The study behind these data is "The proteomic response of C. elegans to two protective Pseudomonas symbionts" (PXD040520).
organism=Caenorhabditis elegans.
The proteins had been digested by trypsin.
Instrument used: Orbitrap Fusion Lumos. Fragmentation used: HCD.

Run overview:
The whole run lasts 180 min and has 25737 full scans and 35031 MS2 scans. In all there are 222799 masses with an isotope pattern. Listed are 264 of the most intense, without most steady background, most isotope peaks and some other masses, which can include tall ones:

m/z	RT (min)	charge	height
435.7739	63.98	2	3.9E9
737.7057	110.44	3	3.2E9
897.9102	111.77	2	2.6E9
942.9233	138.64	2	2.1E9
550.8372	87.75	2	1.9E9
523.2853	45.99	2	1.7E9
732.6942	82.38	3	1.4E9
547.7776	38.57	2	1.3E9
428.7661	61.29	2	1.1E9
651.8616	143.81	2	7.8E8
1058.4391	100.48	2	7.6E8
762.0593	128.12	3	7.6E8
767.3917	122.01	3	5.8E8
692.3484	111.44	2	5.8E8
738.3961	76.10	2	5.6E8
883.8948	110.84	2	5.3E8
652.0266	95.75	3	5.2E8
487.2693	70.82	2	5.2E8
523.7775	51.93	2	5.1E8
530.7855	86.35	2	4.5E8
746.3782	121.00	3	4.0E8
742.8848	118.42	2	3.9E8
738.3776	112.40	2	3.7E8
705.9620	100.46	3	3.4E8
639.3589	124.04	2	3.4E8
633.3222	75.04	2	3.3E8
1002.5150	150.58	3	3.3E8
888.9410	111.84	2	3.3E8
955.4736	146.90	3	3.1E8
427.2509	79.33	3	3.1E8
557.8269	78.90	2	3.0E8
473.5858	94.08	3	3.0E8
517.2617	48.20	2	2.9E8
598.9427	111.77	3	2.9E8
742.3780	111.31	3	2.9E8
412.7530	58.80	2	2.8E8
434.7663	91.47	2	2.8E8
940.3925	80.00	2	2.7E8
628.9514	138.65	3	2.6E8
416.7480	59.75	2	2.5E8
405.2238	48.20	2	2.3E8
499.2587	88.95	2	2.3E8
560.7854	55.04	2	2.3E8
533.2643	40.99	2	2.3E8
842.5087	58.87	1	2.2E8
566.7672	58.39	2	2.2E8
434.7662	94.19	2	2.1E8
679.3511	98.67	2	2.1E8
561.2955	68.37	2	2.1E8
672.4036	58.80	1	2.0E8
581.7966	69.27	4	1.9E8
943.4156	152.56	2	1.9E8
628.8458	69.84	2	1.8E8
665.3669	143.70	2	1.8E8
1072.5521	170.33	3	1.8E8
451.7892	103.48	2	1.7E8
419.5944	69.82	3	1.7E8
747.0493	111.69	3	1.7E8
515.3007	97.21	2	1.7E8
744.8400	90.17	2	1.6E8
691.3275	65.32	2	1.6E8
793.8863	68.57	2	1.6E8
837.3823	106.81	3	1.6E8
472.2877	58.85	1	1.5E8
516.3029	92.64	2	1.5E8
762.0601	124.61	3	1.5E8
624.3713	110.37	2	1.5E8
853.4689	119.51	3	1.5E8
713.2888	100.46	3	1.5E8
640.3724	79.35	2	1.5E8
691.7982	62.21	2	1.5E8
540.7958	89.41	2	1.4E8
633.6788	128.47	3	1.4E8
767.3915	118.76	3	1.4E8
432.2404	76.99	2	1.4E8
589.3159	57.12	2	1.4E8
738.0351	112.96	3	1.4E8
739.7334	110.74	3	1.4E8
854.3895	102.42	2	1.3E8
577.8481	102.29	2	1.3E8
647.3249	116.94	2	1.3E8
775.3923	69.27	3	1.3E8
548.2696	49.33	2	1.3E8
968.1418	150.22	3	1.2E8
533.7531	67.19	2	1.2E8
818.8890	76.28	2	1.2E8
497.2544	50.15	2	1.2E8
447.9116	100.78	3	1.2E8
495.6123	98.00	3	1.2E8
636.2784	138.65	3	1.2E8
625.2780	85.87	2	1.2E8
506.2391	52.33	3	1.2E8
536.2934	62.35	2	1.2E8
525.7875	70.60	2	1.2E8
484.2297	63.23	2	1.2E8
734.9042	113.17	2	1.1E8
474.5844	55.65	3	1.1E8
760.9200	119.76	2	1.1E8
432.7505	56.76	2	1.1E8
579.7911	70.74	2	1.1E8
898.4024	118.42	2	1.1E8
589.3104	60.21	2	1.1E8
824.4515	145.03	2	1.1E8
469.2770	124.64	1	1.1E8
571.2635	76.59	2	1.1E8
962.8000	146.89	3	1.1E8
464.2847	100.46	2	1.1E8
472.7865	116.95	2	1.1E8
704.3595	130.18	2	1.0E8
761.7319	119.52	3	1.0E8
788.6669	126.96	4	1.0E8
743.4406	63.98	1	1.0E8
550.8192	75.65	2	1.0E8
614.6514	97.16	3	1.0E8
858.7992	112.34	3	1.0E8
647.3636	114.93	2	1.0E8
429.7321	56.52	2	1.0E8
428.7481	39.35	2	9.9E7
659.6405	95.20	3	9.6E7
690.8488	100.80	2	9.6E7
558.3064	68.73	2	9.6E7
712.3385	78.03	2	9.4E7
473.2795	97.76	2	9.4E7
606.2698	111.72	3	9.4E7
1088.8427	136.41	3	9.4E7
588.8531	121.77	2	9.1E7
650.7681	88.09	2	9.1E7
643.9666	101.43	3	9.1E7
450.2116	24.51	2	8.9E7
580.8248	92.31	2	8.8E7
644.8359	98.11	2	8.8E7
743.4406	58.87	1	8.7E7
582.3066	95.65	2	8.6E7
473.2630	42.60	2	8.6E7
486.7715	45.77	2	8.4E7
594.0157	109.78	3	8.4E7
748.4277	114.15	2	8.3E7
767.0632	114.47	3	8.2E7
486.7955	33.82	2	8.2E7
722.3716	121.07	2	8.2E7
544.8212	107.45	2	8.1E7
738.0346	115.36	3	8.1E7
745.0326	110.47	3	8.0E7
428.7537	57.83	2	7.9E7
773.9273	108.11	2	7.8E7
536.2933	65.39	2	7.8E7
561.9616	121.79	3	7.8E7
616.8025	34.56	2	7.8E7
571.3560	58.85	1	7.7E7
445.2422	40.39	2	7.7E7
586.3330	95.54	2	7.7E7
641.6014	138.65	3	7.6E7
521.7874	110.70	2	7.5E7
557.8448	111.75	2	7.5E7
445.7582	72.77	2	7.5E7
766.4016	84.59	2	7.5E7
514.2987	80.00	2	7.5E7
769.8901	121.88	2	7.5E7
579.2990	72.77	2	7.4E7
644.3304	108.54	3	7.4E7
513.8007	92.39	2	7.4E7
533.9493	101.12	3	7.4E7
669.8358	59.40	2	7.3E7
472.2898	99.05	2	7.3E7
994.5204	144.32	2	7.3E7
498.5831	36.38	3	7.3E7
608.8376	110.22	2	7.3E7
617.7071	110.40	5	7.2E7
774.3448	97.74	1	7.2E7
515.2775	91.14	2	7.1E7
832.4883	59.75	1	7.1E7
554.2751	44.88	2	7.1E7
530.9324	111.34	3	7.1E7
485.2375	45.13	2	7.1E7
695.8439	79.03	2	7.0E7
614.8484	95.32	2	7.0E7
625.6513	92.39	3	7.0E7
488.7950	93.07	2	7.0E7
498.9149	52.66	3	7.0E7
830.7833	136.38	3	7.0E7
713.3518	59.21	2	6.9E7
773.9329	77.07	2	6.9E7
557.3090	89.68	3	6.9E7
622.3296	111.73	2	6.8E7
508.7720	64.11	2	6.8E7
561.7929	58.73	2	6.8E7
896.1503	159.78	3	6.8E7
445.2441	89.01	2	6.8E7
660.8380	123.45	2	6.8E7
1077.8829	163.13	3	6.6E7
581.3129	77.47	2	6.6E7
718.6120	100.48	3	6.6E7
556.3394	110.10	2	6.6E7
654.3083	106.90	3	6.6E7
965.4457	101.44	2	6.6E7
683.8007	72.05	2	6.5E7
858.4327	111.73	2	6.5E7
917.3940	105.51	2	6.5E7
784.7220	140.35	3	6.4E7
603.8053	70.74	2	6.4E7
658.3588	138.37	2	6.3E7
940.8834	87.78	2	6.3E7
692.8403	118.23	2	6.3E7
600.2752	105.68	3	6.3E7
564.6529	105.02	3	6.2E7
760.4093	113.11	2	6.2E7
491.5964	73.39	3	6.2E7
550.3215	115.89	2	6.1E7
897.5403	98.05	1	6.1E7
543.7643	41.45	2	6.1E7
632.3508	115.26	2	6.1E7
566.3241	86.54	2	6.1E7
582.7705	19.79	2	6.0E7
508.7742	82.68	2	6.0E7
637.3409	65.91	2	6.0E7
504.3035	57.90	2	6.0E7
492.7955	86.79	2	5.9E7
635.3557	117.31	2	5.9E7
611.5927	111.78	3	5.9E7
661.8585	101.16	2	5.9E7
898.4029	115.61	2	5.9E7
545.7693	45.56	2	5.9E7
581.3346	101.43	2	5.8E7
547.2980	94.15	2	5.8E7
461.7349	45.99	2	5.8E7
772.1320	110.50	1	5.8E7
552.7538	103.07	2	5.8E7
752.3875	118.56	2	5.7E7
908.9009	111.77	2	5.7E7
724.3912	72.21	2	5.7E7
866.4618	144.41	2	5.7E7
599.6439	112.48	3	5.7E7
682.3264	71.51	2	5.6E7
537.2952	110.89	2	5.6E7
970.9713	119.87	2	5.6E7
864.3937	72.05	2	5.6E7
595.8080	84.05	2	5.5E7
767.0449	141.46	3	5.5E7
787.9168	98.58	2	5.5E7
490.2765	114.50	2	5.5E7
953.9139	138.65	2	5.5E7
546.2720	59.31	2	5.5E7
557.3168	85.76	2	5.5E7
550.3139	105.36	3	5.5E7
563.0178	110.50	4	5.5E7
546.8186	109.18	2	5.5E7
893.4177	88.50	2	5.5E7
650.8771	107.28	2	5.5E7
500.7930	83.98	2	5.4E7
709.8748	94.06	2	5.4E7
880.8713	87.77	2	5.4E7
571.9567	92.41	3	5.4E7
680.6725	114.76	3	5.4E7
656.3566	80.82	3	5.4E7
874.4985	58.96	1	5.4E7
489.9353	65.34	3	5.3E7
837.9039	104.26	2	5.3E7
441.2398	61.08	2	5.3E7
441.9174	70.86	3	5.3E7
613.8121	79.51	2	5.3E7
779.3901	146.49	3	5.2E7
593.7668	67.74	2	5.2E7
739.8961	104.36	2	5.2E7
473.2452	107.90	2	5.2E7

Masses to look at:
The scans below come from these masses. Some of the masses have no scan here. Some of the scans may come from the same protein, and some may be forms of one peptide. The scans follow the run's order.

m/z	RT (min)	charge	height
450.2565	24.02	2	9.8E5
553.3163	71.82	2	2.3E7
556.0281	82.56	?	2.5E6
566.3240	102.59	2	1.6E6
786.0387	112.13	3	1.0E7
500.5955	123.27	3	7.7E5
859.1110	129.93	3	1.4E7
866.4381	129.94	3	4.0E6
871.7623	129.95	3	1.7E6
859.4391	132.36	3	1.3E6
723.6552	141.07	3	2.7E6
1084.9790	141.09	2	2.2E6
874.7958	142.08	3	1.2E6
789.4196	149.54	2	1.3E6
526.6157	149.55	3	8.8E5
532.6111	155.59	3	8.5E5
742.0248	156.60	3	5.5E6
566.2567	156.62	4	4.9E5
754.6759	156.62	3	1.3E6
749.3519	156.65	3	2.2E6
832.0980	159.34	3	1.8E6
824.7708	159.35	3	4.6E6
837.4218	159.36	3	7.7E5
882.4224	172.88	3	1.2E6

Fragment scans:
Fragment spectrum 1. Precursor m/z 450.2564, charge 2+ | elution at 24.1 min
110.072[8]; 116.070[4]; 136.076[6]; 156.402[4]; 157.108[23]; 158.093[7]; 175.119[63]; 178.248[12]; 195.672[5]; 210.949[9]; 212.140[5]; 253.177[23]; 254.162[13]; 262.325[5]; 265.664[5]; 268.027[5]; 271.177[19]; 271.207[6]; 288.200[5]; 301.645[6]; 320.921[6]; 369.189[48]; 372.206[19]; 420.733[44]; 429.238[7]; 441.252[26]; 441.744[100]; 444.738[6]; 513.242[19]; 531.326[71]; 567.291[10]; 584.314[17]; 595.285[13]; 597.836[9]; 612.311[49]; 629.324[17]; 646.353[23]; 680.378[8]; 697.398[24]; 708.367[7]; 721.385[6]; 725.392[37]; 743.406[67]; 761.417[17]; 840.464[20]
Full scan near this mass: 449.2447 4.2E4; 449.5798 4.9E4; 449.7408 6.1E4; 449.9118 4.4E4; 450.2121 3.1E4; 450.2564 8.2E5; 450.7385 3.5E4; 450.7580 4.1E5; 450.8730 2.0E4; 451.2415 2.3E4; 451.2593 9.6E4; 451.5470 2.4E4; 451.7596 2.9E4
Interpreted peaks:
y1 +R 175.119
y5 531.326
y6 +N[+0.9840] 646.353
y7 +P 743.406
y7++ 372.206
b2 +RP 254.162
b3 +N[+0.9840] 369.189
b5 +GS 513.242
b7 +IV 725.392
y1-H2O 157.108
y1-NH3 158.093
y6-NH3 629.324
b7-NH3 708.367
a7 697.398
p-H2O++ 441.252
p-NH3++ 441.744
Rank 1: RPN[+0.9840]GSIVR (moderate) / RPN[+0.9840]GSVIR (very low)
Source protein: ShKT domain-containing protein (CELE_ZC434.9, G3MU29), if the peptide is right

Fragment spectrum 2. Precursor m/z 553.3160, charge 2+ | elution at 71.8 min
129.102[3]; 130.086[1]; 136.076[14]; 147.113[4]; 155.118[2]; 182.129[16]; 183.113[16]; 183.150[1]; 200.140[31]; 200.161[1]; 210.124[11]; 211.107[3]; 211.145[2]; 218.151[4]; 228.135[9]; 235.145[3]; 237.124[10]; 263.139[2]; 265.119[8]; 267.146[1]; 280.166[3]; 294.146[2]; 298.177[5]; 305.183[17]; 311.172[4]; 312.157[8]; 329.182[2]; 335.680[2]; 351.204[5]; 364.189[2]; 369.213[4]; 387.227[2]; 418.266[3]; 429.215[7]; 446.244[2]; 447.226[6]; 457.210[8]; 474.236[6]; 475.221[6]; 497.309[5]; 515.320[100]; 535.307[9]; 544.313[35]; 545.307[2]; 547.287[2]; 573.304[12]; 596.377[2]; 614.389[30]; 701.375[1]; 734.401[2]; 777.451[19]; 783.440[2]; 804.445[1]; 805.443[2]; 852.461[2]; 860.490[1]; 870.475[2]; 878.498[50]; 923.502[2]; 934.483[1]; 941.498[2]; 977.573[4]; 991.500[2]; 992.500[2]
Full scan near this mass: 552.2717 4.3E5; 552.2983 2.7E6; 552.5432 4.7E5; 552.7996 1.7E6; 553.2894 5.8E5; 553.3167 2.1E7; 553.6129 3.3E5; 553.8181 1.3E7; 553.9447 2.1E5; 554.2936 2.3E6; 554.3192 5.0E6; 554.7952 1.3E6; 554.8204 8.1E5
Interpreted peaks:
y1 +K 147.113
y2 +A 218.151
y3 +S 305.183
y4 +L 418.266
y5 +P 515.320
y6 +V 614.389
y7 +Y 777.451
y8 +T 878.498
y9 +V 977.573
b2 +QV 228.135
b3 +T 329.182
y1-H2O 129.102
y1-NH3 130.086
y5-H2O 497.309
y6-H2O 596.377
y8-H2O 860.490
b2-H2O 210.124
b2-NH3 211.107
b3-H2O 311.172
b3-NH3 312.157
b4-H2O 474.236
b4-NH3 475.221
b5-H2O 573.304
b7-H2O 783.440
b8-H2O 870.475
a2 200.140
p-H2O++ 544.313
int(PL-CO) 183.150
int(PL) 211.145
int(YV-CO) 235.145
int(TY-CO) 237.124
int(YV) 263.139
int(TY) 265.119
int(PLS-H2O) 280.166
int(PLS) 298.177
int(VTY) 364.189
int(PLSA) 369.213
immonium Y 136.076
Rank 1: QVTYVPLSAK (very high)
Source protein: Aspartic protease 1 (asp-1, G5EEI4)

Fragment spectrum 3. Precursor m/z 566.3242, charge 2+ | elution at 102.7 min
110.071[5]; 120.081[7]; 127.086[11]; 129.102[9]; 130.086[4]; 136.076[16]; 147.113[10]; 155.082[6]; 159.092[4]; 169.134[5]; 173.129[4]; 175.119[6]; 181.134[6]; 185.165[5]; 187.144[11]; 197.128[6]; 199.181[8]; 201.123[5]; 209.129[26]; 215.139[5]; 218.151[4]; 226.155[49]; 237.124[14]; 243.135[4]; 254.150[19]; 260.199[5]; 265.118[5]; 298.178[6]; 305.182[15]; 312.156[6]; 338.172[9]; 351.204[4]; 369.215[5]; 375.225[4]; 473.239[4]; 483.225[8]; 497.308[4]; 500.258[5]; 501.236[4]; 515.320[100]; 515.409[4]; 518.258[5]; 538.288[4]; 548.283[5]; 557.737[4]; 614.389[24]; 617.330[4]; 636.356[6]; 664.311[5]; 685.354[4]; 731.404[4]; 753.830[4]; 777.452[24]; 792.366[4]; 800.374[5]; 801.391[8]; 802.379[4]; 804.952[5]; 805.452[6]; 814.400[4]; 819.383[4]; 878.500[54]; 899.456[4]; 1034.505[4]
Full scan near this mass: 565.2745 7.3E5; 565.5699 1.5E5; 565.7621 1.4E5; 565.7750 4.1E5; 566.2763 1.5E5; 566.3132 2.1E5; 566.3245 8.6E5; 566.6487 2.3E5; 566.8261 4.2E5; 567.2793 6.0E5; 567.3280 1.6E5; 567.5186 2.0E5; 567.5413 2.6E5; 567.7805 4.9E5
Relative to scan 2, the neutral mass is about 26.02 Da heavier. Shared peaks include scan 2's y1, y2, y3, y5, y6, y7 and y8. Shifted by that mass: that scan's b2 to 254.150.
Interpreted peaks:
y1 +K 147.113
y2 +A 218.151
y3 +S 305.182
y5 +PL 515.320
y6 +V 614.389
y7 +Y 777.452
y8 +T 878.500
b1 +[+26.0157]-Q 155.082
b2 +V 254.150
b4 +TY 518.258
b5 +V 617.330
y1-H2O 129.102
y1-NH3 130.086
y2-NH3 201.123
y5-H2O 497.308
b2-NH3 237.124
b3-NH3 338.172
b4-NH3 501.236
a1 127.086
a2 226.155
int(VP-CO) 169.134
int(VP) 197.128
int(TY) 265.118
int(PLS) 298.178
int(PLSA) 369.215
immonium Y 136.076
Rank 1: [+26.0157]-QVTYVPLSAK (high)
Source protein: Aspartic protease 1 (asp-1, G5EEI4)

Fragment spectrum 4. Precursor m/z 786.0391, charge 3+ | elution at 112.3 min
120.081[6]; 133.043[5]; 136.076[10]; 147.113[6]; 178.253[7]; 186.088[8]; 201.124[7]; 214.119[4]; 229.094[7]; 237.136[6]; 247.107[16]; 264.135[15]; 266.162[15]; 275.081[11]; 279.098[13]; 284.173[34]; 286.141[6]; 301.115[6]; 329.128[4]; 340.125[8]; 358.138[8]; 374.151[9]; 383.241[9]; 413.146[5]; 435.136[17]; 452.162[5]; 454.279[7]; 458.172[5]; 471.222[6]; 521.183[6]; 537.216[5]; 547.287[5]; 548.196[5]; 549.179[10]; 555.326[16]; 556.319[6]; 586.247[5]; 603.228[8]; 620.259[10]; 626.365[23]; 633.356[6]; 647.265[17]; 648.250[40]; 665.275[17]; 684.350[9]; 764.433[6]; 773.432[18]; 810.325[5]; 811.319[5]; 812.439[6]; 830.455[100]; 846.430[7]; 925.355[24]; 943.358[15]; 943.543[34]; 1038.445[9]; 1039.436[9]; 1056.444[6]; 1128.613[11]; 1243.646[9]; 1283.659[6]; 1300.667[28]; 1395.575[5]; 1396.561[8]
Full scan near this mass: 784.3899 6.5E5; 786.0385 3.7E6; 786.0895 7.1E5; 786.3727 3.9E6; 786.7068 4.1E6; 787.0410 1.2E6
Interpreted peaks:
y1 +K 147.113
y2 +H 284.173
y3 +V 383.241
y4 +A 454.279
y5 +T 555.326
y6 +A 626.365
y7 +F 773.432
y8 +G 830.455
y9 +I 943.543
y11 +GQ 1128.613
y12 +N[+0.9840] 1243.646
y13 +G 1300.667
y16++ +YDI 846.430
b3 +QYC[+57.0215] 452.162
b5 +NV 665.275
b7 +YD 943.358
b8 +I 1056.444
y2-H2O 266.162
y8-H2O 812.439
b3-NH3 435.136
b4-H2O 548.196
b4-NH3 549.179
b5-H2O 647.265
b5-NH3 648.250
b6-H2O 810.325
b6-NH3 811.319
b7-H2O 925.355
b8-H2O 1038.445
b8-NH3 1039.436
b12-H2O 1395.575
b12-NH3 1396.561
a2 264.135
int(GQ) 186.088
int(NV) 214.119
int(VH) 237.136
int(C[+57.0215]N) 275.081
int(YD) 279.098
int(DIG) 286.141
int(N[+0.9840]GQ) 301.115
int(GN[+0.9840]GQ) 358.138
int(C[+57.0215]NV) 374.151
int(YC[+57.0215]NV) 537.216
immonium F 120.081
immonium C(cam) 133.043
immonium Y 136.076
Rank 1: QYC[+57.0215]NVYDIGN[+0.9840]GQIGFATAVHK (very high)
Source protein: Aspartic protease 1 (asp-1, G5EEI4)

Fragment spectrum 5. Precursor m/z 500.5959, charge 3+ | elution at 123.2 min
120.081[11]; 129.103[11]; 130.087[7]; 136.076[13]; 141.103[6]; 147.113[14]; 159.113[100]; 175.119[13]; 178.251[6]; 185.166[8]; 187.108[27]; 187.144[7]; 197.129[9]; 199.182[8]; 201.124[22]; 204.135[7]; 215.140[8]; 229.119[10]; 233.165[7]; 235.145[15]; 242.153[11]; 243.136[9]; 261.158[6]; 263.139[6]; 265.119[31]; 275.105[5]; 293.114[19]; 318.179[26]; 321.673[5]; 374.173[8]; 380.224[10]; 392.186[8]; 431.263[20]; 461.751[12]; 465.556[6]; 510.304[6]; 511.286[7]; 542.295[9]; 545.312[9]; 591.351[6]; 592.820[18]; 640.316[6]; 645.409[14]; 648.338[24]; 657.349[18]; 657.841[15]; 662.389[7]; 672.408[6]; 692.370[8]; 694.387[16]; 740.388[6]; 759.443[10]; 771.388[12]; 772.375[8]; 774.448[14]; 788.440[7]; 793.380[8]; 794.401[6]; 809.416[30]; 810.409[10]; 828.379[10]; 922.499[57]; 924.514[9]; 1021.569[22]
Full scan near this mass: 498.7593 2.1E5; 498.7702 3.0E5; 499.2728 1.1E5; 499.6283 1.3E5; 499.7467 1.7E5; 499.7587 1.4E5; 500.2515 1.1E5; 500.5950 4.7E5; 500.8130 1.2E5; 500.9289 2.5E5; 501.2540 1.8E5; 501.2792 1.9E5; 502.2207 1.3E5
Interpreted peaks:
y1 +K 147.113
y2 +G 204.135
y3 +G 261.158
y4 +G 318.179
y5 +L 431.263
y7 +LQ 672.408
y8 +D[+21.9819] 809.416
y9 +L 922.499
y9++ 461.751
y10 +V 1021.569
y10++ 511.286
y11++ +Y 592.820
y12++ +E 657.349
b2 +SV 187.108
b7 828.379
y1-H2O 129.103
y1-NH3 130.087
y6-NH3 542.295
y12-H2O++ 648.338
a2 159.113
int(VE-CO) 201.124
int(VE) 229.119
int(YV-CO) 235.145
int(LQ) 242.153
int(YV) 263.139
int(EY-CO) 265.119
int(EY-H2O) 275.105
int(EY) 293.114
int(VEY-H2O) 374.173
int(VEY) 392.186
immonium Y 136.076
Rank 1: SVEYVLDLQLGGGK plus a sodium ion in place of a proton (+21.982 Da), site not determined (high)
Source protein: Aspartic protease 1 (asp-1, G5EEI4)

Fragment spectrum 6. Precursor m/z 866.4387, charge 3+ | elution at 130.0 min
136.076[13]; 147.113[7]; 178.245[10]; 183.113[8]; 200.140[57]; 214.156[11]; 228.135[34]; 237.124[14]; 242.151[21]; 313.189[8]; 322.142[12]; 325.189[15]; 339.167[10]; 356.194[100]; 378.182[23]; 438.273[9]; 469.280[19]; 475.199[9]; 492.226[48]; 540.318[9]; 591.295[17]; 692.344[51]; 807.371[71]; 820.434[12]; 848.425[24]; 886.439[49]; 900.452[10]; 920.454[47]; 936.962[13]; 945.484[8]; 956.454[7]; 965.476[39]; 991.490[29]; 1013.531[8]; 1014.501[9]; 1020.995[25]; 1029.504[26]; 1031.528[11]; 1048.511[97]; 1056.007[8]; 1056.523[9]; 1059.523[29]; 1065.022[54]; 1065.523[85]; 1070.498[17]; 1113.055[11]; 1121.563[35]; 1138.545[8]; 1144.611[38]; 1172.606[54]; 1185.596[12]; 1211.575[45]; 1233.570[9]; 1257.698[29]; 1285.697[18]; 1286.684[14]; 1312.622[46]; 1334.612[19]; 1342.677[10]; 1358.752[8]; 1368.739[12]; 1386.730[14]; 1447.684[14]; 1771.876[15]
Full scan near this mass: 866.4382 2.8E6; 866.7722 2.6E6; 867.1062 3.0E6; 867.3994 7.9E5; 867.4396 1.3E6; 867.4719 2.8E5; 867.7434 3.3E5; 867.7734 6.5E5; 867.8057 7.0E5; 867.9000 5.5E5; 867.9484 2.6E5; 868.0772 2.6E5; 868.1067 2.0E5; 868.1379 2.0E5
Interpreted peaks: no assignments
Rank 1: none found

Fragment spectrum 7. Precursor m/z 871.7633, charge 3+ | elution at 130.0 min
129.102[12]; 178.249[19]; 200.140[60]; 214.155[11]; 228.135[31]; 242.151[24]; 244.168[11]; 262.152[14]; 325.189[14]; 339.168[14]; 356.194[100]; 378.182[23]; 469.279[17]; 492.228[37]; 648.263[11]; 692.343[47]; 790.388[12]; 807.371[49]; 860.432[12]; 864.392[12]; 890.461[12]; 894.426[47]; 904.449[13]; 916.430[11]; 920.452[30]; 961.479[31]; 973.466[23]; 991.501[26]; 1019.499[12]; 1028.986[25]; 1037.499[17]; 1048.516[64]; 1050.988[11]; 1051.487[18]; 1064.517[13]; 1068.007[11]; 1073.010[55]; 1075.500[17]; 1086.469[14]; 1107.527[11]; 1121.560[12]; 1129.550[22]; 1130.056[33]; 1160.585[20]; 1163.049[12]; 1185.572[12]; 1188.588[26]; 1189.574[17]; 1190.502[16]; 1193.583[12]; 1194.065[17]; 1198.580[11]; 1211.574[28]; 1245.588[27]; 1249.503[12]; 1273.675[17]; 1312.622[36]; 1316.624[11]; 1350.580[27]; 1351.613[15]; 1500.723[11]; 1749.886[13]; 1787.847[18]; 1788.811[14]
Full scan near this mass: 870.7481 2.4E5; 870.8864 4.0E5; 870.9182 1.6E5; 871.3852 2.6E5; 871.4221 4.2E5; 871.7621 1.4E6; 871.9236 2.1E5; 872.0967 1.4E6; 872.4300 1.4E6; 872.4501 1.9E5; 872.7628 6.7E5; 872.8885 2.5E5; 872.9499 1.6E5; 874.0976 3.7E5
Interpreted peaks: no assignments
Rank 1: unassigned

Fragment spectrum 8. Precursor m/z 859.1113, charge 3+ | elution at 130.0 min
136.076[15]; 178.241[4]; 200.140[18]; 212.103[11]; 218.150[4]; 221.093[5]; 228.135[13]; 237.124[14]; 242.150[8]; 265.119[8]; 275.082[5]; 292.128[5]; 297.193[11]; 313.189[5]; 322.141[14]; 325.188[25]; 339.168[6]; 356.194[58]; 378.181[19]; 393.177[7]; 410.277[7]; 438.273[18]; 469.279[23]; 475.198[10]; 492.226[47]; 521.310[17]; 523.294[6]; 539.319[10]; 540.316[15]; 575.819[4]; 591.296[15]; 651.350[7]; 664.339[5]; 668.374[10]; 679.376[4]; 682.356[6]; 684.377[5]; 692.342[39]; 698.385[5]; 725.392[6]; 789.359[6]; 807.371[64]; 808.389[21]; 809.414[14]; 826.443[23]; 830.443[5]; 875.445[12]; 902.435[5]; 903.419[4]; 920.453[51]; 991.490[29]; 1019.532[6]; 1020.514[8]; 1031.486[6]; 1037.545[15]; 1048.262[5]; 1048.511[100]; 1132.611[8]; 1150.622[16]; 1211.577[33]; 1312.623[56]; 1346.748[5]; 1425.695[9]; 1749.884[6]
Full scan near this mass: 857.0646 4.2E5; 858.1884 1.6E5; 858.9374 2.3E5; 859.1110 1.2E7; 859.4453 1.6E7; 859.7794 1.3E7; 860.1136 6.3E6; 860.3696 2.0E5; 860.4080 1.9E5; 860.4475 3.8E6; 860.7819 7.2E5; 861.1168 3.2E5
Interpreted peaks:
y2 +AK 218.150
y3 +C[+57.0215] 378.181
y4 +N 492.226
y5 +V 591.296
y6 +T 692.342
y7 +D 807.371
y8 +I 920.453
y9 +A 991.490
y10 +G 1048.511
y11 +Y 1211.577
y12 +T 1312.623
y13 +I 1425.695
y17 1749.884
y17++ 875.445
b2 +NL 228.135
b3 +Q 356.194
b4 +I 469.279
b5 +A 540.316
b6 +Q 668.374
b7 +G 725.392
b8 +T 826.443
b11 +PGG 1037.545
b12 +L 1150.622
y4-NH3 475.198
y7-H2O 789.359
y8-H2O 902.435
y8-NH3 903.419
y10-NH3 1031.486
b3-NH3 339.168
b5-NH3 523.294
b6-NH3 651.350
b8-NH3 809.414
b11-H2O 1019.532
b11-NH3 1020.514
b12-H2O 1132.611
b14-H2O 1346.748
a2 200.140
int(PGG) 212.103
int(YG) 221.093
int(TY-CO) 237.124
int(LQ) 242.150
int(TY) 265.119
int(NC[+57.0215]) 275.082
int(YGA) 292.128
int(QIA) 313.189
int(TYG) 322.141
int(PGGL) 325.188
int(TYGA) 393.177
int(PGGLI) 438.273
int(PGGLIT) 539.319
immonium Y 136.076
Rank 1: NLQIAQGTPGGLITYGAIDTVNC[+57.0215]AK (very high)
Source protein: Aspartic protease 1 (asp-1, G5EEI4)

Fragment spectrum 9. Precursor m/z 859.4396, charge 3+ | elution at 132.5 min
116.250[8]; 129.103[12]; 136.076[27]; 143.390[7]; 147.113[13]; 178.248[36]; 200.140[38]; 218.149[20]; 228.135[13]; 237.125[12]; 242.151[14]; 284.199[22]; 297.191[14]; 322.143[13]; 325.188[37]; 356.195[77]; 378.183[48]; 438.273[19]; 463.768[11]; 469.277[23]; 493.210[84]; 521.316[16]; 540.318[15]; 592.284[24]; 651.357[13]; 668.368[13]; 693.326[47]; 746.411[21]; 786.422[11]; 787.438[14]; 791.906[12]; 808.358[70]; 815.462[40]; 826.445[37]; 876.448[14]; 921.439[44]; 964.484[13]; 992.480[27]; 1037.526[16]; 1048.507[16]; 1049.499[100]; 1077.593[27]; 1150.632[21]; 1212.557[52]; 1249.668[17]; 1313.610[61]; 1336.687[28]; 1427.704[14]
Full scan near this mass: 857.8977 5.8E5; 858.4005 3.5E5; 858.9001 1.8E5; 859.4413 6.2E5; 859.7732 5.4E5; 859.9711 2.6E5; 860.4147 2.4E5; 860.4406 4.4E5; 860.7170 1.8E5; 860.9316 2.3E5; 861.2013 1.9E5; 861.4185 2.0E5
Against scan 8, this peptide measures about 0.98 Da heavier. The peaks in common include that scan's b4, b5, b6, b8, b11, b12, y2 and y3. Shifted by that mass: scan 8's y4 to 493.210, y5 to 592.284, y6 to 693.326, y7 to 808.358, y8 to 921.439.
Interpreted peaks:
y1 +K 147.113
y2 +A 218.149
y3 +C[+57.0215] 378.183
y4 +N[+0.9840] 493.210
y5 +V 592.284
y6 +T 693.326
y7 +D 808.358
y8 +I 921.439
y9 +A 992.480
y10 +G 1049.499
y11 +Y 1212.557
y12 +T 1313.610
b2 +NL 228.135
b3 +Q 356.195
b4 +I 469.277
b5 +A 540.318
b6 +Q 668.368
b8 +GT 826.445
b11 +PGG 1037.526
b12 +L 1150.632
y1-H2O 129.103
b6-NH3 651.357
a2 200.140
int(LQ) 242.151
int(GLI) 284.199
int(TYG) 322.143
int(PGGL) 325.188
int(PGGLI) 438.273
immonium Y 136.076
Rank 1: NLQIAQGTPGGLITYGAIDTVN[+0.9840]C[+57.0215]AK (very high)
Source protein: Aspartic protease 1 (asp-1, G5EEI4)

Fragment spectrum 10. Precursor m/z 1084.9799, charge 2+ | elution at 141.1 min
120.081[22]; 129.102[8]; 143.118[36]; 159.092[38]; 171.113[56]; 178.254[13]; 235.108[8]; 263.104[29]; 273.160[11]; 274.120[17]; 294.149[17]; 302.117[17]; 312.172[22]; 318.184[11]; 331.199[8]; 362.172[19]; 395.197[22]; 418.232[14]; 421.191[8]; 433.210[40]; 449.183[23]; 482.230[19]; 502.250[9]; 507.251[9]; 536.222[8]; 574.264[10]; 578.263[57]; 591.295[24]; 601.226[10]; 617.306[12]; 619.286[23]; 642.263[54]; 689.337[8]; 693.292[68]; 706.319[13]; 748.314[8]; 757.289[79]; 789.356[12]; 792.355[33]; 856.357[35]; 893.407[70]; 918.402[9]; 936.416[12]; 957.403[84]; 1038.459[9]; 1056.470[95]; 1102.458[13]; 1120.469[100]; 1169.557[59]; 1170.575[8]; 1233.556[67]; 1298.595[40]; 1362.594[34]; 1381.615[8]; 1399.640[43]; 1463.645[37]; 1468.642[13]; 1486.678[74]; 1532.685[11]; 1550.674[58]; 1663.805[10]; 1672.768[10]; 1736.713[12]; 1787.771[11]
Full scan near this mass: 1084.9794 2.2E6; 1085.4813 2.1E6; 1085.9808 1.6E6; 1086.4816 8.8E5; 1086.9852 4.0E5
Interpreted peaks:
y2 +M[+15.9949]K 294.149
y3 +T 395.197
y4 +S 482.230
y5 +C[+57.0215] 642.263
y6 +D 757.289
y7 +V 856.357
y8 +T 957.403
y9 +Y 1120.469
y10 +L 1233.556
y11 +E 1362.594
y12 +T 1463.645
y13 +S 1550.674
b2 +AV 171.113
b3 +F 318.184
b4 +D 433.210
b5 +W 619.286
b6 +S 706.319
b8 +TE 936.416
y1-H2O 129.102
y3-CH4SO 331.199
y4-CH4SO 418.232
y5-CH4SO 578.263
y6-CH4SO 693.292
y7-CH4SO 792.355
y8-CH4SO 893.407
y9-CH4SO 1056.470
y9-H2O 1102.458
y10-CH4SO 1169.557
y11-CH4SO 1298.595
y12-CH4SO 1399.640
y13-CH4SO 1486.678
y14-CH4SO 1672.768
b7-H2O 789.356
b8-H2O 918.402
a2 143.118
a5 591.295
int(FD-CO) 235.108
int(FD) 263.104
int(WS) 274.120
int(DW) 302.117
int(VFD) 362.172
int(FDW) 449.183
immonium F 120.081
immonium W 159.092
Rank 1: AVFDWSTELYTVDC[+57.0215]STM[+15.9949]K (very high)
Source protein: Aspartic protease 1 (asp-1, G5EEI4)

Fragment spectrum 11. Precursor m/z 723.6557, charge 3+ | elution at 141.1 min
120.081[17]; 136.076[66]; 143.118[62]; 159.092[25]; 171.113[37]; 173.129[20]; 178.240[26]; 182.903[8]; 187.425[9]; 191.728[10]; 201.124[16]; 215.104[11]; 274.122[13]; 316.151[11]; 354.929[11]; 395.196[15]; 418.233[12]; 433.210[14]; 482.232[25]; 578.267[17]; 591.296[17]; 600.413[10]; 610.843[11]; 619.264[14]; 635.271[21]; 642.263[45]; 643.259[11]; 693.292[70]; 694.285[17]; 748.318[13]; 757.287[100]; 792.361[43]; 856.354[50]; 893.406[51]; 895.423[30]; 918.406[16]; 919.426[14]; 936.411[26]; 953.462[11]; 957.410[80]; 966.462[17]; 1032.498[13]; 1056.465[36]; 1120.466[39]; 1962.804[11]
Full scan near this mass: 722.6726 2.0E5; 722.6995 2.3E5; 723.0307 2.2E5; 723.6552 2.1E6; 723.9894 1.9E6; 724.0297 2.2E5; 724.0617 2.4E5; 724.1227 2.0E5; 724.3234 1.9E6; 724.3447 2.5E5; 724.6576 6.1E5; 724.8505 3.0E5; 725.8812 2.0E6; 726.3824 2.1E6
Same neutral mass as scan 10, in a different charge state and at about the same time. Recurring here: that scan's b8, y3, y4, y5, y6, y7, y8 and y9.
Interpreted peaks:
y3 +TM[+15.9949]K 395.196
y4 +S 482.232
y5 +C[+57.0215] 642.263
y6 +D 757.287
y7 +V 856.354
y8 +T 957.410
y9 +Y 1120.466
b2 +AV 171.113
b4 +FD 433.210
b8 936.411
y4-CH4SO 418.233
y6-CH4SO 693.292
y7-CH4SO 792.361
y8-CH4SO 893.406
y9-CH4SO 1056.465
b8-H2O 918.406
a2 143.118
int(TV-CO) 173.129
int(TV) 201.124
int(VD) 215.104
int(TVD) 316.151
immonium F 120.081
immonium Y 136.076
immonium W 159.092
Rank 1: AVFDWSTELYTVDC[+57.0215]STM[+15.9949]K (very high)
Source protein: Aspartic protease 1 (asp-1, G5EEI4)

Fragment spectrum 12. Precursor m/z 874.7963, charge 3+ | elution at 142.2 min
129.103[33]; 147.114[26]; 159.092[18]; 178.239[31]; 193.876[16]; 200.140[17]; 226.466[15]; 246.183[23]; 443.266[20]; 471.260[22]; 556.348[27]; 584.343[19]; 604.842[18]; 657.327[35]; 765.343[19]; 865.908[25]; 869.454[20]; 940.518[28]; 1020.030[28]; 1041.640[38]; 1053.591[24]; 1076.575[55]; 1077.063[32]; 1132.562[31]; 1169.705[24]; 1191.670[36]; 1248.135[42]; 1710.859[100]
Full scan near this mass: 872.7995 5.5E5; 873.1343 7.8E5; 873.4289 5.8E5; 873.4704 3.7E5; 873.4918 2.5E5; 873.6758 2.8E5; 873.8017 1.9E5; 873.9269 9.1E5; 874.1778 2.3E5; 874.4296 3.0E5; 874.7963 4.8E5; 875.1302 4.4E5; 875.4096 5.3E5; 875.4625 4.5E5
Interpreted peaks:
y1 +K 147.114
y2 +V 246.183
y10 1041.640
y12 +GA 1169.705
y20++ 1020.030
y21++ +I 1076.575
b4 471.260
b5 +I 584.343
b22++ 1132.562
y1-H2O 129.103
a4 443.266
a5 556.348
immonium W 159.092
Rank 1: KDQVISDTGTSWLGAPNTIVSAIVK with a sodium ion in place of a proton (+21.982 Da) (unlocalised) (low)
Source protein: Aspartic protease 1 (asp-1, G5EEI4), if the peptide is right

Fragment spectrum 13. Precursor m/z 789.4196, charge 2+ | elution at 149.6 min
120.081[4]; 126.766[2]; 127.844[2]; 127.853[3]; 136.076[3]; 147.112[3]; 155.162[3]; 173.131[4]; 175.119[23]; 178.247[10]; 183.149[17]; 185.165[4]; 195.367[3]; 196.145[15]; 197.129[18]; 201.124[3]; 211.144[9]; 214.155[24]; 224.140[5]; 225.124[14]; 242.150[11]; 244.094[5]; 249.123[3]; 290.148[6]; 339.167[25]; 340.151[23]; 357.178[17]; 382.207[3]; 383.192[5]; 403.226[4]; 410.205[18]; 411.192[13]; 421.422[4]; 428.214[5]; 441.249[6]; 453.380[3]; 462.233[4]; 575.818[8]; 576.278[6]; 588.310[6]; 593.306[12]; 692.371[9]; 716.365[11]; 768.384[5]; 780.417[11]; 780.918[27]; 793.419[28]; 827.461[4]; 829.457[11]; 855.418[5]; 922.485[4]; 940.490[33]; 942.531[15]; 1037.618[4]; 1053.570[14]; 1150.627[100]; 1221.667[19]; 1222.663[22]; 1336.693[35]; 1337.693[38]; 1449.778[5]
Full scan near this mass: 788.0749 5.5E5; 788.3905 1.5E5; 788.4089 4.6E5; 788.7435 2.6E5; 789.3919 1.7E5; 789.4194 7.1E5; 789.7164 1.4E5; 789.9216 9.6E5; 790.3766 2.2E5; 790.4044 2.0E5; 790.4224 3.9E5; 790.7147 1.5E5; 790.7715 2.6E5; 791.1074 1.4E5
Interpreted peaks:
y1 +R 175.119
y2 +D 290.148
y3 +L 403.226
y4 +W[+3.9949] 593.306
y5 +V 692.371
y6 +T 793.419
y7 +F 940.490
y8 +L 1053.570
y9 +P 1150.627
y9++ 575.818
y10 +A 1221.667
y11 +D 1336.693
y12 +L 1449.778
b2 +QL 242.150
b3 +D 357.178
b4 +A 428.214
y4-NH3 576.278
y7-H2O 922.485
y7-NH3++ 462.233
b2-H2O 224.140
b2-NH3 225.124
b3-H2O 339.167
b3-NH3 340.151
b4-H2O 410.205
b4-NH3 411.192
a2 214.155
p-H2O++ 780.417
int(PL-CO) 183.149
int(TV) 201.124
int(PL) 211.144
int(FT) 249.123
immonium F 120.081
y10 M+1 1222.663
y11 M+1 1337.693
Rank 1: QLDAPLFTVW[+3.9949]LDR (high)
Source protein: Aspartic protease 1 (asp-1, G5EEI4)

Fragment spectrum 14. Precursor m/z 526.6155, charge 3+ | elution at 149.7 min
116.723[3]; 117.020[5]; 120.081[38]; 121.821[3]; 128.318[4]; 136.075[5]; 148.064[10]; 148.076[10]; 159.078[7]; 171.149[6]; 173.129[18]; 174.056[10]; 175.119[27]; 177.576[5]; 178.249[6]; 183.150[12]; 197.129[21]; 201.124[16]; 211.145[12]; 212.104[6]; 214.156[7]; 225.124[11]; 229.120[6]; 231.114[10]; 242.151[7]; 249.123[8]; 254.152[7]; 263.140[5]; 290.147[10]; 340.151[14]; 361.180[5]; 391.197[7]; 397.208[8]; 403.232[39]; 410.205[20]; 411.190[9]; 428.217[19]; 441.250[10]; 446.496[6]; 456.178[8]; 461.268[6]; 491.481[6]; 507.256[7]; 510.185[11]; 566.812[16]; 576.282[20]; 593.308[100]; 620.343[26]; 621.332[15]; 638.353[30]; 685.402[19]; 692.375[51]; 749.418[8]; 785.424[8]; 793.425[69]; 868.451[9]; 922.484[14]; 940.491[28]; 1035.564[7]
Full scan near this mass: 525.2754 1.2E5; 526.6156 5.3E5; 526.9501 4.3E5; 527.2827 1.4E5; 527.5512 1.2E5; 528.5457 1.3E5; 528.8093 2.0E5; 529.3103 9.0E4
Same neutral mass as scan 13, in a different charge state and at about the same time. Recurring here: scan 13's b4, y1, y2, y3, y4, y5, y6 and y7.
Interpreted peaks:
y1 +R 175.119
y2 +D 290.147
y3 +L 403.232
y4 +W[+3.9949] 593.308
y5 +V 692.375
y6 +T 793.425
y7 +F 940.491
b2 +QL 242.151
b4 +DA 428.217
b6 +PL 638.353
b7 +F 785.424
y4-NH3 576.282
y7-H2O 922.484
y8-H2O 1035.564
y9-H2O++ 566.812
b2-NH3 225.124
b3-NH3 340.151
b4-H2O 410.205
b4-NH3 411.190
b5-H2O 507.256
b6-H2O 620.343
b6-NH3 621.332
b8-H2O 868.451
a2 214.156
int(TV-CO) 173.129
int(PL-CO) 183.150
int(TV) 201.124
int(PL) 211.145
int(LD) 229.120
int(FT-H2O) 231.114
int(FT) 249.123
int(TVW[+3.9949]) 391.197
int(LDAP) 397.208
immonium F 120.081
Rank 1: QLDAPLFTVW[+3.9949]LDR (high)
Source protein: Aspartic protease 1 (asp-1, G5EEI4)

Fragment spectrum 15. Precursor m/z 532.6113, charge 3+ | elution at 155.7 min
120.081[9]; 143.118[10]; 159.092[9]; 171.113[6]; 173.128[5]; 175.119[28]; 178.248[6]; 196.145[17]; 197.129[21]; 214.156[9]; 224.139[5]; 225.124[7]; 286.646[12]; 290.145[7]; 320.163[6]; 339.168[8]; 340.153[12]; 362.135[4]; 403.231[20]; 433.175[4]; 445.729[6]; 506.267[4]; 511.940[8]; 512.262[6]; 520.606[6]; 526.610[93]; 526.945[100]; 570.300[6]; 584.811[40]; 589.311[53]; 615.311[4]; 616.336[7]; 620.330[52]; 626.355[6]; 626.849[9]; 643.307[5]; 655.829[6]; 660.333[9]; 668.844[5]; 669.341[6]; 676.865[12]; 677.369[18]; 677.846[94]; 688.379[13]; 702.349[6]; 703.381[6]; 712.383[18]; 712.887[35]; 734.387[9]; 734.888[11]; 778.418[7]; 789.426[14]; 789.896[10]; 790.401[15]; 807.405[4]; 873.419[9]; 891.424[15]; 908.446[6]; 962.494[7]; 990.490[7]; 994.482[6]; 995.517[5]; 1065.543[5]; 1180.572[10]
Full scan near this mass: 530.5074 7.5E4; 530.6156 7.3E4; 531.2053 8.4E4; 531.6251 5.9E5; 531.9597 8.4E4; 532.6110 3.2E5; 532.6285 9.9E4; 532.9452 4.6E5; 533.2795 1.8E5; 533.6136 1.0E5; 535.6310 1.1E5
Interpreted peaks: no assignments
Rank 1: unassigned

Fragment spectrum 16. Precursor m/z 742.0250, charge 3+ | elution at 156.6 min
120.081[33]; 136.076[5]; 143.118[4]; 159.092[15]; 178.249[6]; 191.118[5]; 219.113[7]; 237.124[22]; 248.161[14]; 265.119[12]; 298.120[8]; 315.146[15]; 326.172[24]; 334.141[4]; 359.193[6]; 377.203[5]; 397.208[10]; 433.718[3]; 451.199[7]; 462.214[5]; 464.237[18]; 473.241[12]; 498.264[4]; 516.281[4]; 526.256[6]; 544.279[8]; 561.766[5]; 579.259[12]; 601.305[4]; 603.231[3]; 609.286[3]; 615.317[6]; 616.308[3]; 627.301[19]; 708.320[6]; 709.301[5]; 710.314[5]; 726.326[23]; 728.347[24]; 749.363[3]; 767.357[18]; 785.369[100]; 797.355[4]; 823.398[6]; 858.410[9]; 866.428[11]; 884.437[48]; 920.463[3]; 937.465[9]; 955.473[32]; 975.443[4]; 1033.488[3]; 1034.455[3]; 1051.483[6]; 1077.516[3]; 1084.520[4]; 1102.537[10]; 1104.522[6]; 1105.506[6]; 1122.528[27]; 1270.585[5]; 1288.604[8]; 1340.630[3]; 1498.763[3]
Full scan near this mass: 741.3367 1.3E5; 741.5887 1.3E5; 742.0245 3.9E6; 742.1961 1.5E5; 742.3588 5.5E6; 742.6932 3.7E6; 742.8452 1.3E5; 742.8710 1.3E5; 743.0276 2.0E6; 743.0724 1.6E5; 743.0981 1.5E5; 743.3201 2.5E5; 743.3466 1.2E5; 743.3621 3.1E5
Interpreted peaks:
y2 +TK 248.161
y3 +E 377.203
y4 +S 464.237
y5 +Y 627.301
y6 +T 728.347
y7 +G 785.369
y8 +V 884.437
y9 +A 955.473
y10 +F 1102.537
y12 +DA 1288.604
b2 +TY 265.119
b3 +W 451.199
b4 +Q 579.259
b5 +F 726.326
b8 +PLD 1051.483
b9 +A 1122.528
b11 +FA 1340.630
y3-H2O 359.193
y5-H2O 609.286
y7-H2O 767.357
y8-H2O 866.428
y8-H2O++ 433.718
y9-H2O 937.465
y10-H2O 1084.520
y12-H2O 1270.585
b5-H2O 708.320
b5-NH3 709.301
b8-H2O 1033.488
b8-NH3 1034.455
b9-H2O 1104.522
b9-NH3 1105.506
a2 237.124
int(AF-CO) 191.118
int(AF) 219.113
int(WQ) 315.146
int(PLD) 326.172
int(DAF) 334.141
int(PLDA) 397.208
int(WQF) 462.214
int(FPLD) 473.241
int(PLDAF) 544.279
int(PLDAFA) 615.317
immonium F 120.081
immonium Y 136.076
immonium W 159.092
Rank 1: TYWQFPLDAFAVGTYSETK (very high)
Source protein: Aspartic protease 1 (asp-1, G5EEI4)

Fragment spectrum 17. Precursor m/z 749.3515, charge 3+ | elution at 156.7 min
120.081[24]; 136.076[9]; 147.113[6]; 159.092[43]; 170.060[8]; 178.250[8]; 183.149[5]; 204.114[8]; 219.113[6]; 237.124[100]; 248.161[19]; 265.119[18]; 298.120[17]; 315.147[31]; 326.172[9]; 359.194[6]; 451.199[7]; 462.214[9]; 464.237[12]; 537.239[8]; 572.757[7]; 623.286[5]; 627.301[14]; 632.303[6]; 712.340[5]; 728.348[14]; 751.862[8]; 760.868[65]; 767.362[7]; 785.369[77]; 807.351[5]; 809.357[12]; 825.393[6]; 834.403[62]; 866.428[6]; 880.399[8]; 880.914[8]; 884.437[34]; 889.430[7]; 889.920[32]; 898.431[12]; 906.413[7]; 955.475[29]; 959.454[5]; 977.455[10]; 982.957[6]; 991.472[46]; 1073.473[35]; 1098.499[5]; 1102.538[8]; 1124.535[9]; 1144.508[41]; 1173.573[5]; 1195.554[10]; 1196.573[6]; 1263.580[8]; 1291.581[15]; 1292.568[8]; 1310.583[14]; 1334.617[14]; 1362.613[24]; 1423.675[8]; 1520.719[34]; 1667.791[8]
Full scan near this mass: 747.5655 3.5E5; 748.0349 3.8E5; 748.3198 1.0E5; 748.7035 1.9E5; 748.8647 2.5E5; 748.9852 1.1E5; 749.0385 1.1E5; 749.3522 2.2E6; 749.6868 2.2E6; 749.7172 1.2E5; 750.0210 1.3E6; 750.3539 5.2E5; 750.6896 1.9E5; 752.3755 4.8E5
Compared with scan 16, this peptide measures about 21.98 Da heavier. Shared peaks include that scan's y2, y4, y5, y6, y7, y8, y9 and y10. Shifted by that mass: scan 16's b8 to 1073.473, b9 to 1144.508, b11 to 1362.613, y12 to 1310.583.
Interpreted peaks:
y1 +K 147.113
y2 +T 248.161
y4 +SE 464.237
y5 +Y 627.301
y6 +T 728.348
y7 +G 785.369
y8 +V 884.437
y9 +A 955.475
y10 +F 1102.538
y11 +A 1173.573
y12 +D[+21.9819] 1310.583
y13 +L 1423.675
y13++ 712.340
y14 +P 1520.719
y14++ 760.868
y15 +F 1667.791
y15++ 834.403
y16++ +Q 898.431
y17++ +W 991.472
b2 +TY 265.119
b3 +W 451.199
b8 1073.473
b9 +A 1144.508
b10 +F 1291.581
b11 +A 1362.613
y3-H2O 359.194
y7-H2O 767.362
y8-H2O 866.428
y12-H2O 1292.568
y14-H2O++ 751.862
y15-H2O++ 825.393
y16-H2O++ 889.430
y16-NH3++ 889.920
y17-NH3++ 982.957
a2 237.124
a10 1263.580
a11 1334.617
int(AF) 219.113
int(WQ) 315.147
int(WQF) 462.214
immonium F 120.081
immonium Y 136.076
immonium W 159.092
Rank 1: TYWQFPLDAFAVGTYSETK, carrying a sodium ion in place of a proton (+21.982 Da) at an undetermined site (high)
Source protein: Aspartic protease 1 (asp-1, G5EEI4)

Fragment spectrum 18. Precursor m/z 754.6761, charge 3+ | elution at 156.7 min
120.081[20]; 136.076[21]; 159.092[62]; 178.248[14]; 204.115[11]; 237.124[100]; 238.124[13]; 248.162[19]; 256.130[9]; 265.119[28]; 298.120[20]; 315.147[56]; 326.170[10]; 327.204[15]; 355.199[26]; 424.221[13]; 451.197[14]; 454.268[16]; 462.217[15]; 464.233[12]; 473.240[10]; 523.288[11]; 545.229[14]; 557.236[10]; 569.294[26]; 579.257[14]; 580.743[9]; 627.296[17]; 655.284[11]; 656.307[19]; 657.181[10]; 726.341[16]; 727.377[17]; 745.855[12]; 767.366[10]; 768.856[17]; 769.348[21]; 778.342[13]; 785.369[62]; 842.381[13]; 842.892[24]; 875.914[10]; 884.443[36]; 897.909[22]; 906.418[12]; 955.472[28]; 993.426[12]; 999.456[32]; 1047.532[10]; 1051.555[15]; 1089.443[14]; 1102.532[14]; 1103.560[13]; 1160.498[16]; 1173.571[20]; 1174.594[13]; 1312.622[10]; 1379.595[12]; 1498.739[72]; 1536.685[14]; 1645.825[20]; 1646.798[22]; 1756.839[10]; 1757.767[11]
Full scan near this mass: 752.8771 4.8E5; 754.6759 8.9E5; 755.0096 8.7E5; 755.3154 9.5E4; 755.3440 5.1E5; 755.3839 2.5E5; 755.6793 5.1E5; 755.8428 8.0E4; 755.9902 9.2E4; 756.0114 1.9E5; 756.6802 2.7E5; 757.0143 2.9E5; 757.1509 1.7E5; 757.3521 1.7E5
Compared with scan 16, the neutral mass is about 37.95 Da heavier. The peaks in common include scan 16's b4, y2, y4, y5, y7, y8, y9 and y10. Shifted by that mass: scan 16's b8 to 1089.443, b9 to 1160.498.
Interpreted peaks:
y2 +TK 248.162
y4 +SE 464.233
y5 +Y 627.296
y7 +GT 785.369
y8 +V 884.443
y9 +A 955.472
y10 +F 1102.532
y11 +A 1173.571
y14 +PLD[+37.9559] 1536.685
y14++ 768.856
y15++ +F 842.381
y16++ +Q 906.418
y17++ +W 999.456
b2 +TY 265.119
b3 +W 451.197
b4 +Q 579.257
b8 1089.443
b9 +A 1160.498
y7-H2O 767.366
y16-NH3++ 897.909
a2 237.124
int(WQ) 315.147
int(WQF) 462.217
immonium F 120.081
immonium Y 136.076
immonium W 159.092
Rank 1: TYWQFPLDAFAVGTYSETK + a potassium ion in place of a proton (+37.956 Da) (site open) (high)
Source protein: Aspartic protease 1 (asp-1, G5EEI4)

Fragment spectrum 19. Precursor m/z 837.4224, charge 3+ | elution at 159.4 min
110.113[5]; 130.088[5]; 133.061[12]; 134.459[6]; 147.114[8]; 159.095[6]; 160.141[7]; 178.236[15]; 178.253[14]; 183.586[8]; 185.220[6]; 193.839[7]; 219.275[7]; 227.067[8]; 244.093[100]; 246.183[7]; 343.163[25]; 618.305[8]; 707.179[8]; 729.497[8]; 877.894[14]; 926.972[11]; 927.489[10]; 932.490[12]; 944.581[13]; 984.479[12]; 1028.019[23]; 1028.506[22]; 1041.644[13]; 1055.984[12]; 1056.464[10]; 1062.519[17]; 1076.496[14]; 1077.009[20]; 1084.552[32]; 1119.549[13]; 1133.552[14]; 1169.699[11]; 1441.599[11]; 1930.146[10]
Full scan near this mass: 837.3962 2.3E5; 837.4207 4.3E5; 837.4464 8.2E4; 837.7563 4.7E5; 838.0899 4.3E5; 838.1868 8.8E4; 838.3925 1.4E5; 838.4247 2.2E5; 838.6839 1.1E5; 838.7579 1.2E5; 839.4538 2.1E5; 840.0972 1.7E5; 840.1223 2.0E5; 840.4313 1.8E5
Interpreted peaks:
y1 +K 147.114
y2 +V 246.183
y7 729.497
y9 +NT 944.581
y10 +P 1041.644
y12 +GA 1169.699
y20++ 1028.019
y21++ +I 1084.552
b2 +DQ 244.093
b3 +V 343.163
y1-NH3 130.088
b2-NH3 227.067
immonium W 159.095
Rank 1: DQVISDTGTSWLGAPNTIVSAIVK with a potassium ion in place of a proton (+37.956 Da) (unlocalised) (low)
Source protein: Aspartic protease 1 (asp-1, G5EEI4), if the peptide is right

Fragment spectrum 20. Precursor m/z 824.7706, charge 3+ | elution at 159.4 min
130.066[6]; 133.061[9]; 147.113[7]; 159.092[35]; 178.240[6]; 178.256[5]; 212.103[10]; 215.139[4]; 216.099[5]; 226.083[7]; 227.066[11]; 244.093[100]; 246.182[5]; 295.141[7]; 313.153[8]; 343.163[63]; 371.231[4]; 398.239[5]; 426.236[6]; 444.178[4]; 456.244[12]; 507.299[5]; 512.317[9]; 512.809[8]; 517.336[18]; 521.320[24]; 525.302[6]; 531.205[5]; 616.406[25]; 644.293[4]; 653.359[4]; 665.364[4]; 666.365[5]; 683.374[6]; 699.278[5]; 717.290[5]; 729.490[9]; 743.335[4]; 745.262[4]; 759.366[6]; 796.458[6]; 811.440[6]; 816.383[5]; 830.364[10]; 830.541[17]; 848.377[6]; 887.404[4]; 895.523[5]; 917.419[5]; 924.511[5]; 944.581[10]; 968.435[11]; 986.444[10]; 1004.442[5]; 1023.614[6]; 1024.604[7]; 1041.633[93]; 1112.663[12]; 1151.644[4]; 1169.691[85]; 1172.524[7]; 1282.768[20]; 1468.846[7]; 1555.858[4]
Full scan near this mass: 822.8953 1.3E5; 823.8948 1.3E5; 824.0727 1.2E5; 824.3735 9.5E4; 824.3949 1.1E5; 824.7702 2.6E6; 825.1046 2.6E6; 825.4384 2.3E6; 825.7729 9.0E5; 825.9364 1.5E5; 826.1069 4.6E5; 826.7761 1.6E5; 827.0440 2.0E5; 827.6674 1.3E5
Interpreted peaks:
y1 +K 147.113
y2 +V 246.182
y5 +SAI 517.336
y6 +V 616.406
y7 +I 729.490
y8 +T 830.541
y9 +N 944.581
y10 +P 1041.633
y10++ 521.320
y11 +A 1112.663
y12 +G 1169.691
y13 +L 1282.768
y14 +W 1468.846
b2 +DQ 244.093
b3 +V 343.163
b4 +I 456.244
b8 816.383
b9 +T 917.419
y10-H2O 1023.614
y10-NH3 1024.604
y10-H2O++ 512.317
y10-NH3++ 512.809
b2-H2O 226.083
b2-NH3 227.066
b10-H2O 986.444
b11-H2O 1172.524
a2 216.099
int(PN) 212.103
int(TI) 215.139
int(PNT-H2O) 295.141
int(PNT) 313.153
int(IVSA) 371.231
int(PNTI) 426.236
int(PNTIV) 525.302
immonium W 159.092
Rank 1: DQVISDTGTSWLGAPNTIVSAIVK (very high)
Source protein: Aspartic protease 1 (asp-1, G5EEI4)

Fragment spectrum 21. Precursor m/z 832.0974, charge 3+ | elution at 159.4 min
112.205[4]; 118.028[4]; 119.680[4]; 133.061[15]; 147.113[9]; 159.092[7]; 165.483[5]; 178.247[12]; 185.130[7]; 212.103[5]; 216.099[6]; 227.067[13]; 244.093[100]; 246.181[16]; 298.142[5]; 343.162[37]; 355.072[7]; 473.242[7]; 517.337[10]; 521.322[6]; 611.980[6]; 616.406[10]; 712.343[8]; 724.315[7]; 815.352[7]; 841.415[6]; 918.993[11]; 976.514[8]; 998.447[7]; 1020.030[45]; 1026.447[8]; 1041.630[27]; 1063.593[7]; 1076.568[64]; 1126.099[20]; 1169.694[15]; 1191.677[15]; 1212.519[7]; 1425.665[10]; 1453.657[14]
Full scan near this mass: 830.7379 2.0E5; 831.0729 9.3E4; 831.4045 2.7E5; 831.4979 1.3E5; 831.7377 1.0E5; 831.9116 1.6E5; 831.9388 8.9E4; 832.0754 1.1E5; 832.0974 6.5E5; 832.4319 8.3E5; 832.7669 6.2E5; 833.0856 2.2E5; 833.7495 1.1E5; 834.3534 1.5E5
Relative to scan 20, the neutral mass is about 21.98 Da heavier. The peaks in common include that scan's b3, y1, y2, y5, y6, y10, y10++ and y12.
Interpreted peaks:
y1 +K 147.113
y2 +V 246.181
y5 +SAI 517.337
y6 +V 616.406
y10 1041.630
y10++ 521.322
y12 +GA 1169.694
y19++ 976.514
y20++ +S 1020.030
y21++ +I 1076.568
y22++ +V 1126.099
b2 +DQ 244.093
b3 +V 343.162
b10 1026.447
b11 +W 1212.519
b14 +LGA 1453.657
b2-NH3 227.067
a2 216.099
a10 998.447
a14 1425.665
int(AI) 185.130
int(PN) 212.103
immonium W 159.092
Rank 1: DQVISDTGTSWLGAPNTIVSAIVK + a sodium ion in place of a proton (+21.982 Da) (site open) (high)
Source protein: Aspartic protease 1 (asp-1, G5EEI4)

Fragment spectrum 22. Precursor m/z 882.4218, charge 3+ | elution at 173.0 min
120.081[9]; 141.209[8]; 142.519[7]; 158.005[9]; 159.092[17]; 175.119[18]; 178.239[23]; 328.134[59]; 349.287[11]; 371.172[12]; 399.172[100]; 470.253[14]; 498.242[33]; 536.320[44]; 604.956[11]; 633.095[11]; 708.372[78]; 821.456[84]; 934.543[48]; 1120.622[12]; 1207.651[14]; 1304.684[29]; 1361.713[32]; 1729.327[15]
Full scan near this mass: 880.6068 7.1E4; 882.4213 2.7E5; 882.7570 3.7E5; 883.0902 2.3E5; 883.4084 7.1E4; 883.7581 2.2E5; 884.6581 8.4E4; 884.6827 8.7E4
Interpreted peaks:
y1 +R 175.119
y4 +TFI 536.320
y6 +GD 708.372
y7 +L 821.456
y8 +I 934.543
y9 +W 1120.622
y10 +S 1207.651
y12 +GP 1361.713
b3 +C[+39.9949]AL 328.134
b4 +A 399.172
b5 +V 498.242
int(PSW) 371.172
immonium F 120.081
immonium W 159.092
Rank 1: C[+39.9949]ALAVFSM[+15.9949]GSGGFGPSWILGDTFIR (moderate)
Source protein: Aspartic protease 1 (asp-1, G5EEI4), if the peptide is right

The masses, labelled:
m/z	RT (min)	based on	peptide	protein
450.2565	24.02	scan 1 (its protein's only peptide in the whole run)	RPN[+0.9840]GSIVR (uncertain)	ShKT domain-containing protein (G3MU29), if the peptide is right (rests on one peptide)
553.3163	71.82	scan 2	QVTYVPLSAK	asp-1
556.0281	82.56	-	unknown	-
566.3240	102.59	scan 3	[+26.0157]-QVTYVPLSAK	asp-1
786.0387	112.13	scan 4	QYC[+57.0215]NVYDIGN[+0.9840]GQIGFATAVHK	asp-1
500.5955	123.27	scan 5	SVEYVLDLQLGGGK with a sodium ion in place of a proton (+21.982 Da) (unlocalised)	asp-1
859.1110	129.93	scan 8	NLQIAQGTPGGLITYGAIDTVNC[+57.0215]AK	asp-1
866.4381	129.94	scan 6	unknown	-
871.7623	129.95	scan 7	unknown	-
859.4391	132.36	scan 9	NLQIAQGTPGGLITYGAIDTVN[+0.9840]C[+57.0215]AK	asp-1
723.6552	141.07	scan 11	AVFDWSTELYTVDC[+57.0215]STM[+15.9949]K	asp-1
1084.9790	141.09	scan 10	AVFDWSTELYTVDC[+57.0215]STM[+15.9949]K	asp-1
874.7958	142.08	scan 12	KDQVISDTGTSWLGAPNTIVSAIVK + a sodium ion in place of a proton (+21.982 Da) (site open) (only a guess)	asp-1, if the peptide is right
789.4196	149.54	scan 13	QLDAPLFTVW[+3.9949]LDR	asp-1
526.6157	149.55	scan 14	QLDAPLFTVW[+3.9949]LDR	asp-1
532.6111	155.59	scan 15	unknown	-
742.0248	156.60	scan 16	TYWQFPLDAFAVGTYSETK	asp-1
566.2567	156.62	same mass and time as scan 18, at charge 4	TYWQFPLDAFAVGTYSETK + a potassium ion in place of a proton (+37.956 Da) (site open)	asp-1
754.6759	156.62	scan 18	TYWQFPLDAFAVGTYSETK plus a potassium ion in place of a proton (+37.956 Da), site not determined	asp-1
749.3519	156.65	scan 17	TYWQFPLDAFAVGTYSETK with a sodium ion in place of a proton (+21.982 Da); the site is not settled	asp-1
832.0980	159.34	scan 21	DQVISDTGTSWLGAPNTIVSAIVK with a sodium ion in place of a proton (+21.982 Da) (unlocalised)	asp-1
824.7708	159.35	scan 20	DQVISDTGTSWLGAPNTIVSAIVK	asp-1
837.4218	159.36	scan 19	DQVISDTGTSWLGAPNTIVSAIVK, carrying a potassium ion in place of a proton (+37.956 Da) at an undetermined site (only a guess)	asp-1, if the peptide is right
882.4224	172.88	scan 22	C[+39.9949]ALAVFSM[+15.9949]GSGGFGPSWILGDTFIR (uncertain)	asp-1, if the peptide is right

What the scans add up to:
- Scans 2, 3, 4, 5, 8, 9, 10, 11, 13, 14, 16, 17, 18, 20 and 21: 8 peptides of Aspartic protease 1 (asp-1, G5EEI4). These scans cover residues 205-271, 273-296, 300-317, 335-348 and 374-394 of its 396 residues. Scans 12, 19 and 22 may belong here too.